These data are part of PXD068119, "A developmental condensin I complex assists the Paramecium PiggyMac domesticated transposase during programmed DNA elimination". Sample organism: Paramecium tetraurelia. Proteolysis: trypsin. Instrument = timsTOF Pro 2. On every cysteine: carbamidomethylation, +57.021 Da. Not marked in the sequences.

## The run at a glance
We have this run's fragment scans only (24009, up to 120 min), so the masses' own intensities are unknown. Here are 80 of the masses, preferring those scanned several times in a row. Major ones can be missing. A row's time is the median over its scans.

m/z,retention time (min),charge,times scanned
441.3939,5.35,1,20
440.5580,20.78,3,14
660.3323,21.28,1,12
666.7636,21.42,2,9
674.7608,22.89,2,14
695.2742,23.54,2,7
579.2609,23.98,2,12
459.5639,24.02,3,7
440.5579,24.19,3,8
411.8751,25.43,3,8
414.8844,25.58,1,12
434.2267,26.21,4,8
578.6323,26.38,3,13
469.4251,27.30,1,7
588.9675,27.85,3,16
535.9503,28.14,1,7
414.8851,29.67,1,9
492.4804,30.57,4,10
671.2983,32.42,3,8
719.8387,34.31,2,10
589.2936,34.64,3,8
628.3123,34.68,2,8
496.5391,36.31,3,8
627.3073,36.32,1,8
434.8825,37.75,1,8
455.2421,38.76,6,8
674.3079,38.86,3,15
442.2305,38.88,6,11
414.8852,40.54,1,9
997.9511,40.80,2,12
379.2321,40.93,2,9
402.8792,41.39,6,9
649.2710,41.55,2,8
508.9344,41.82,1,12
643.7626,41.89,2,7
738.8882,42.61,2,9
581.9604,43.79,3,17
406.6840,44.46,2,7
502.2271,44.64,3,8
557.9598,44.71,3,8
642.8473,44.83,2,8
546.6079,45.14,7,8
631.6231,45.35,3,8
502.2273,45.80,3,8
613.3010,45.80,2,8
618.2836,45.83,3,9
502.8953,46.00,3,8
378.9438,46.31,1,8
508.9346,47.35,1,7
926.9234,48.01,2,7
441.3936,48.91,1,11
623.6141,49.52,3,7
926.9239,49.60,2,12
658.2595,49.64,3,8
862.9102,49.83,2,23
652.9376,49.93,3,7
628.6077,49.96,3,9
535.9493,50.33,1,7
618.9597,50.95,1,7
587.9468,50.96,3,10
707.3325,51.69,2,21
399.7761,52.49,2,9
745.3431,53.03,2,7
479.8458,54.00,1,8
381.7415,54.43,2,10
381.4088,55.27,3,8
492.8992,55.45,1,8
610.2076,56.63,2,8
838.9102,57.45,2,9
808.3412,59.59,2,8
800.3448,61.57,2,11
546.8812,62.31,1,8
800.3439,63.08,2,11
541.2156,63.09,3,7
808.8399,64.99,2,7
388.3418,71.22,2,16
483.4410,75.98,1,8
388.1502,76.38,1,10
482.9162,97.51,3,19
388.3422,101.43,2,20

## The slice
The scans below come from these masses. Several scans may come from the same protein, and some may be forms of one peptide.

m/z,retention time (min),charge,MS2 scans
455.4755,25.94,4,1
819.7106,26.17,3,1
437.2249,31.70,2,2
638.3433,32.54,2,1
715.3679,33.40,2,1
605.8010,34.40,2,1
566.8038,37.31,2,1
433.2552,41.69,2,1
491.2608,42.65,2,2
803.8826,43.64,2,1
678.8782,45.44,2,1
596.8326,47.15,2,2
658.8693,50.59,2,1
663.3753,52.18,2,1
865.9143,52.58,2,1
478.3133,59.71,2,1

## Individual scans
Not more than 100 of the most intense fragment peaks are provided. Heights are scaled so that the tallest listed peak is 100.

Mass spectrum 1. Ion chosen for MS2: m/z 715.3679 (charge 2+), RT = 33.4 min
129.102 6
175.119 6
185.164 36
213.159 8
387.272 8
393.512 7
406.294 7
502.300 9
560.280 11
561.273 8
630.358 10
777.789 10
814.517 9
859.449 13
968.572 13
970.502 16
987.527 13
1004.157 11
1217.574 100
Fragment annotation: {"y1": 175.119, "y3": 387.272, "y4": 502.300, "y5": 630.358, "y8": 987.527, "y10": 1217.574, "b2": 213.159, "y8-NH3": 970.502, "a2": 185.164}
Candidate: IVDDQTQQDLVR
Probability: 0.99
Runners-up: n/a
From: a variant or close relative of Importin N-terminal domain-containing protein (GSPATT00006422001, A0C556)

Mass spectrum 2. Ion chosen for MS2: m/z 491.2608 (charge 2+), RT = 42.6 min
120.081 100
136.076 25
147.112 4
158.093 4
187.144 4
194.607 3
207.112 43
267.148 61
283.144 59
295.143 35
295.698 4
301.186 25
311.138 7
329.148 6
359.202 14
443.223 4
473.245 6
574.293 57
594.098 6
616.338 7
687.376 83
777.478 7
Fragment annotation: {"y3": 359.202, "y4": 473.245, "y5": 574.293, "y6": 687.376, "b2": 295.143, "y1-NH3": 158.093, "a2": 267.148, "F immonium": 120.081}
Candidate: FFITNPSR
Probability: 0.90
Runners-up: n/a
From: Uncharacterized protein (GSPATT00020858001, A0DVY8)

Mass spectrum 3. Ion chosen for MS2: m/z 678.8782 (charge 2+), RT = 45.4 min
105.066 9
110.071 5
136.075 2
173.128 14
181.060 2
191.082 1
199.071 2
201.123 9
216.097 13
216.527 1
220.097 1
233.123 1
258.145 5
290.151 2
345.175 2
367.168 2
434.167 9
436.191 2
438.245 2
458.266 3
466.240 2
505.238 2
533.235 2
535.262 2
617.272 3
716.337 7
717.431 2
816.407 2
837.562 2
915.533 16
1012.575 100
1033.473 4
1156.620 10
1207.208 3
Fragment annotation: {"y7": 717.431, "y9": 915.533, "y9^2": 458.266, "y10": 1012.575, "y12": 1156.620, "b2": 201.123, "b3": 258.145, "b4": 345.175, "a2": 173.128}
Candidate: SLGSPPTGVLTTAR
Probability: 0.90
Runners-up: n/a
From: Outer arm dynein beta heavy chain (Q94709)

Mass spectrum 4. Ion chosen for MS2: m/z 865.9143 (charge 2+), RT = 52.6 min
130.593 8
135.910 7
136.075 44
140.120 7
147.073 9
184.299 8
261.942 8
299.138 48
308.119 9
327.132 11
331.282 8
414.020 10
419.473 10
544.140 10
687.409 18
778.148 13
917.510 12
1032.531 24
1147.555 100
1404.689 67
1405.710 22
Fragment annotation: {"y6": 687.409, "y8": 917.510, "y9": 1032.531, "y10": 1147.555, "y13": 1404.689, "b2": 327.132, "a2": 299.138, "Y immonium": 136.075}
Candidate: YYGSLDDTEAQTVIR
Probability: 0.90
Runners-up: n/a
From: Uncharacterized protein (GSPATT00020858001, A0DVY8)

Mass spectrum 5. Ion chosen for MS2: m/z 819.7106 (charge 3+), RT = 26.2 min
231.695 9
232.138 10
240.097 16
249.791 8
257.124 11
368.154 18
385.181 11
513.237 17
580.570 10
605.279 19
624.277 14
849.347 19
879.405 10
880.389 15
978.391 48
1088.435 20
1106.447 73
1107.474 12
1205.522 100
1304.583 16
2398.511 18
Fragment annotation: {"y2": 232.138, "y5": 605.279, "y7": 849.347, "y8": 978.391, "y9": 1106.447, "y10": 1205.522, "y11": 1304.583, "b2": 257.124, "b3": 385.181, "b4": 513.237, "y9-H2O": 1088.435, "b2-NH3": 240.097, "b3-NH3": 368.154, "b7-H2O": 879.405, "b7-NH3": 880.389}
Candidate: QQQQQQQQQVVQEEDNCVGR
Probability: 0.99
Runners-up: n/a
From: aspartate--tRNA ligase (GSPATT00014863001, A0DA89)

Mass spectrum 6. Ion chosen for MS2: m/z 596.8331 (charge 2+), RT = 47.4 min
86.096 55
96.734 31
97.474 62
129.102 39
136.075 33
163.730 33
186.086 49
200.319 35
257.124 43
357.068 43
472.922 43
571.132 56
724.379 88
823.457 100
Fragment annotation: {"y6": 724.379, "y7": 823.457, "b3": 186.086, "b4": 257.124, "y1-H2O": 129.102, "L/I immonium": 86.096, "Y immonium": 136.075}
Candidate: AGGALVVYDVTK
Probability: 0.90
Runners-up: n/a
From: Uncharacterized protein (GSPATT00003449001, A0E5M1)

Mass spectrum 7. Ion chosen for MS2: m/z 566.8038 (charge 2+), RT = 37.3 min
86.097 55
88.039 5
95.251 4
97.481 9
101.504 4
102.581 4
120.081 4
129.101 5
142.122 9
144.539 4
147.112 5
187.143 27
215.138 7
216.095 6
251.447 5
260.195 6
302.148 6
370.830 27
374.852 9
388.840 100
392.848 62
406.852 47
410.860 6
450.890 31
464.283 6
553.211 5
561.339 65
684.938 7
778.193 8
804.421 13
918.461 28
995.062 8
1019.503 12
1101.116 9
Fragment annotation: {"y1": 147.112, "y2": 260.195, "y4": 464.283, "y5": 561.339, "y7": 804.421, "y8": 918.461, "y9": 1019.503, "b2": 215.138, "y1-H2O": 129.101, "a2": 187.143, "int PGF": 302.148, "L/I immonium": 86.097, "F immonium": 120.081}
Candidate: LTNNEPGFLK
Probability: 0.99
Runners-up: n/a
From: Uncharacterized protein (GSPATT00020858001, A0DVY8)

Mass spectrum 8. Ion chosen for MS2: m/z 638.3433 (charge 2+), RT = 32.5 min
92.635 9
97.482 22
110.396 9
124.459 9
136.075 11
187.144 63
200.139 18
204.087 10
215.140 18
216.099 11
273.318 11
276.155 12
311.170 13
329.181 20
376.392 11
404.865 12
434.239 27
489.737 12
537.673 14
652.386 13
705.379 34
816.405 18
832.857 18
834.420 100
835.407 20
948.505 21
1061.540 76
Fragment annotation: {"y2": 276.155, "y6": 705.379, "y7": 834.420, "y9": 1061.540, "b2": 215.140, "b3": 329.181, "y7-H2O": 816.405, "b3-H2O": 311.170, "a2": 187.144, "int TN": 216.099}
Candidate: LTNLETNTIEK
Probability: 0.99
Runners-up: n/a
From: Anaphase-promoting complex subunit 4 WD40 domain-containing protein (GSPATT00003940001, A0ECQ4)

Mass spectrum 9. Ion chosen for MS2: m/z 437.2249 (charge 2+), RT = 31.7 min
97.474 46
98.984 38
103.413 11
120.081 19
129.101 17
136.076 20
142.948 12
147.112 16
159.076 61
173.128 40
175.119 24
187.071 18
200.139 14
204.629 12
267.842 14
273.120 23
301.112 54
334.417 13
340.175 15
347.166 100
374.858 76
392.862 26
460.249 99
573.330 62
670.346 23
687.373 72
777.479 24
Fragment annotation: {"y1": 175.119, "y3": 347.166, "y4": 460.249, "y5": 573.330, "y6": 687.373, "b2": 187.071, "b3": 301.112, "y6-NH3": 670.346, "a2": 159.076, "a3": 273.120}
Candidate: DANLLGDR
Probability: 0.99
Runners-up: n/a
From: Uncharacterized protein (GSPATT00020858001, A0DVY8)

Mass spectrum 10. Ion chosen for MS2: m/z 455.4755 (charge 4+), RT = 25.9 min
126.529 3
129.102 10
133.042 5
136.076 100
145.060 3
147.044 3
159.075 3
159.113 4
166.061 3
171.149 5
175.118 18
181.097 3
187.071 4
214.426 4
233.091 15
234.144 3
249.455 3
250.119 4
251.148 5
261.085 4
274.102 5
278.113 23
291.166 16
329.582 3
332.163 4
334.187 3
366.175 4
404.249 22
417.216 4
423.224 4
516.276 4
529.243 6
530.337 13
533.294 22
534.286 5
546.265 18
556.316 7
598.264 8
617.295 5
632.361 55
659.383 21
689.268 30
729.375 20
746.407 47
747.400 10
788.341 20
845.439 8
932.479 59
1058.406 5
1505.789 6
Fragment annotation: {"y1": 175.118, "y4": 530.337, "y5": 659.383, "y7": 845.439, "y7^2": 423.224, "y8": 932.479, "y9^2": 516.276, "b2": 251.148, "b3": 366.175, "b4": 529.243, "b5": 689.268, "b6": 788.341, "int SG": 145.060, "int GE-CO": 159.075, "int GE": 187.071, "int SGE": 274.102, "C(cam) immonium": 133.042, "Y immonium": 136.076}
Candidate: IHDYCVVSGEENIKR
Probability: 0.99
Runners-up: n/a
From: Peptidase C1A papain C-terminal domain-containing protein (GSPATT00011545001, A0CYS7)

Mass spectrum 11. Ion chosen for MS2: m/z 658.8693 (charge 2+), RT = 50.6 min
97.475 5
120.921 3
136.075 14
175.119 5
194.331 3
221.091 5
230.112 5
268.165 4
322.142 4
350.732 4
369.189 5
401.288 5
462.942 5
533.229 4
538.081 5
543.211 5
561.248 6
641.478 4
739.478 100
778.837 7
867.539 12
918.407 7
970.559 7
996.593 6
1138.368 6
Fragment annotation: {"y1": 175.119, "y3": 401.288, "y6": 739.478, "y7": 867.539, "b2": 221.091, "b3": 322.142, "int TQ": 230.112, "Y immonium": 136.075}
Candidate: YGTQQPIQLLR
Probability: 0.99
Runners-up: n/a
From: Outer arm dynein beta heavy chain (Q94709)

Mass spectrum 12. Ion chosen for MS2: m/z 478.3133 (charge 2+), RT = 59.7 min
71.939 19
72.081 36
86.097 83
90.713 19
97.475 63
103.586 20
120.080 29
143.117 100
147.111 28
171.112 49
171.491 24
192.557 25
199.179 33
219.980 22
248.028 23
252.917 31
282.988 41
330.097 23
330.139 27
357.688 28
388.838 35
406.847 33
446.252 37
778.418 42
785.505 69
Fragment annotation: no assignments
Candidate: no confident match

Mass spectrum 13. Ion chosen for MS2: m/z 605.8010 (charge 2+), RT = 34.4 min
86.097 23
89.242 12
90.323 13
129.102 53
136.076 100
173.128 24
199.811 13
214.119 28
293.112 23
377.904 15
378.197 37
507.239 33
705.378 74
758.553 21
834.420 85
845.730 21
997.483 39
Fragment annotation: {"y4": 378.197, "y5": 507.239, "y7": 705.378, "y8": 834.420, "y9": 997.483, "b3": 214.119, "y1-H2O": 129.102, "int YE": 293.112, "Y immonium": 136.076}
Candidate: GGVYEVVEGSSK
Probability: 0.90
Runners-up: n/a
From: Peptidase C1A papain C-terminal domain-containing protein (GSPATT00011545001, A0CYS7)

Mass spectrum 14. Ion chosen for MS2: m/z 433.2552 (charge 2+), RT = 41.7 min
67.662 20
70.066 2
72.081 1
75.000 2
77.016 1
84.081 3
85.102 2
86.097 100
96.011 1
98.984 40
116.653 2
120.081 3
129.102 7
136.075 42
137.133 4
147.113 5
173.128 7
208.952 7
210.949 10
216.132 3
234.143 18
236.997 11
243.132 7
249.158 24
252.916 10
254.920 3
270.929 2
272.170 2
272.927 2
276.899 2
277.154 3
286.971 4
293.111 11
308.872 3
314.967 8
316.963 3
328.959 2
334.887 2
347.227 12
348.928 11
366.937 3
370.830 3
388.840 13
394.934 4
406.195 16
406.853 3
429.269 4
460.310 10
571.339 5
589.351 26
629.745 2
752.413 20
Fragment annotation: {"y1": 147.113, "y2": 234.143, "y3": 347.227, "y4": 460.310, "y5": 589.351, "y6": 752.413, "b2": 277.154, "b3": 406.195, "y1-H2O": 129.102, "y2-H2O": 216.132, "y5-H2O": 571.339, "a2": 249.158, "int EL": 243.132, "int YE": 293.111, "K-NH3 immonium": 84.081, "L/I immonium": 86.097, "Y immonium": 136.075}
Candidate: IYELLSK
Probability: 0.95
Runners-up: n/a
From: 60S acidic ribosomal protein P0 (GSPATT00037919001, A0CFB3)

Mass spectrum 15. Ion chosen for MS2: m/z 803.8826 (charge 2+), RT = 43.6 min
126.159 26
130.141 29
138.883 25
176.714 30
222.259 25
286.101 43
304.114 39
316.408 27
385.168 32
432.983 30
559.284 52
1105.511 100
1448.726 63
Fragment annotation: {"y4": 559.284, "y9": 1105.511, "b3": 304.114, "b3-H2O": 286.101, "b4-H2O": 385.168}
Candidate: TDSVVTQETSPWEK
Probability: 0.60
Runners-up: n/a
From: Uncharacterized protein (GSPATT00020858001, A0DVY8), if the peptide is right

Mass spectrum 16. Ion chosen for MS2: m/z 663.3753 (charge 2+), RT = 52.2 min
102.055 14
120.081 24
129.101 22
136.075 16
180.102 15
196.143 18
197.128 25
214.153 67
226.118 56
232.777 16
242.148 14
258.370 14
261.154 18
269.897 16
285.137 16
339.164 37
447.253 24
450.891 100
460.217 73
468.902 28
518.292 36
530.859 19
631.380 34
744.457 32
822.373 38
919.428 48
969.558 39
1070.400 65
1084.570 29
Fragment annotation: {"y2": 261.154, "y4": 447.253, "y5": 518.292, "y6": 631.380, "y7": 744.457, "y9": 969.558, "b2": 242.148, "y1-H2O": 129.101, "b3-H2O": 339.164, "a2": 214.153}
Candidate: QIDPQILASVNK
Probability: 0.99
Runners-up: n/a
From: Outer arm dynein beta heavy chain (Q94709)

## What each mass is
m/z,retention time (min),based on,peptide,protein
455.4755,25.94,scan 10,IHDYCVVSGEENIKR,Peptidase C1A papain C-terminal domain-containing protein (A0CYS7)
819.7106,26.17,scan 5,QQQQQQQQQVVQEEDNCVGR,aspartate--tRNA ligase (A0DA89)
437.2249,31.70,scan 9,DANLLGDR,Uncharacterized protein (A0DVY8)
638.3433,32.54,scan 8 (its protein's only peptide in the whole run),LTNLETNTIEK,Anaphase-promoting complex subunit 4 WD40 domain-containing protein (A0ECQ4) (rests on one peptide)
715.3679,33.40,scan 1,IVDDQTQQDLVR,a variant or close relative of Importin N-terminal domain-containing protein (A0C556)
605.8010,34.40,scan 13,GGVYEVVEGSSK,Peptidase C1A papain C-terminal domain-containing protein (A0CYS7)
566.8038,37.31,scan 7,LTNNEPGFLK,Uncharacterized protein (A0DVY8)
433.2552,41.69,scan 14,IYELLSK,60S acidic ribosomal protein P0 (A0CFB3)
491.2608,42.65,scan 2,FFITNPSR,Uncharacterized protein (A0DVY8)
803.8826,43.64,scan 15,TDSVVTQETSPWEK (uncertain),"Uncharacterized protein (A0DVY8), if the peptide is right"
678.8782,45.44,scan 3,SLGSPPTGVLTTAR,Outer arm dynein beta heavy chain (Q94709)
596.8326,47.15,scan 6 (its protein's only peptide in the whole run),AGGALVVYDVTK,Uncharacterized protein (A0E5M1) (rests on one peptide)
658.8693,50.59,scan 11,YGTQQPIQLLR,Outer arm dynein beta heavy chain (Q94709)
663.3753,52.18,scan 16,QIDPQILASVNK,Outer arm dynein beta heavy chain (Q94709)
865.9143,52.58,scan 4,YYGSLDDTEAQTVIR,Uncharacterized protein (A0DVY8)
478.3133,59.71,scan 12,no label,-

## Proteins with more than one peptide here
- Scans 2, 4, 7 and 9: 4 peptides of Uncharacterized protein (GSPATT00020858001, A0DVY8). These scans cover residues 980-987 and 1175-1207 of its 1808 residues. Scan 15 may belong here too.
- Scans 3, 11 and 16: 3 peptides of Outer arm dynein beta heavy chain (Q94709). These scans cover residues 2608-2618, 3234-3247 and 3291-3302 of its 4588 residues.
- Scans 10 and 13: 2 peptides of Peptidase C1A papain C-terminal domain-containing protein (GSPATT00011545001, A0CYS7). These scans cover residues 244-258 and 281-292 of its 358 residues.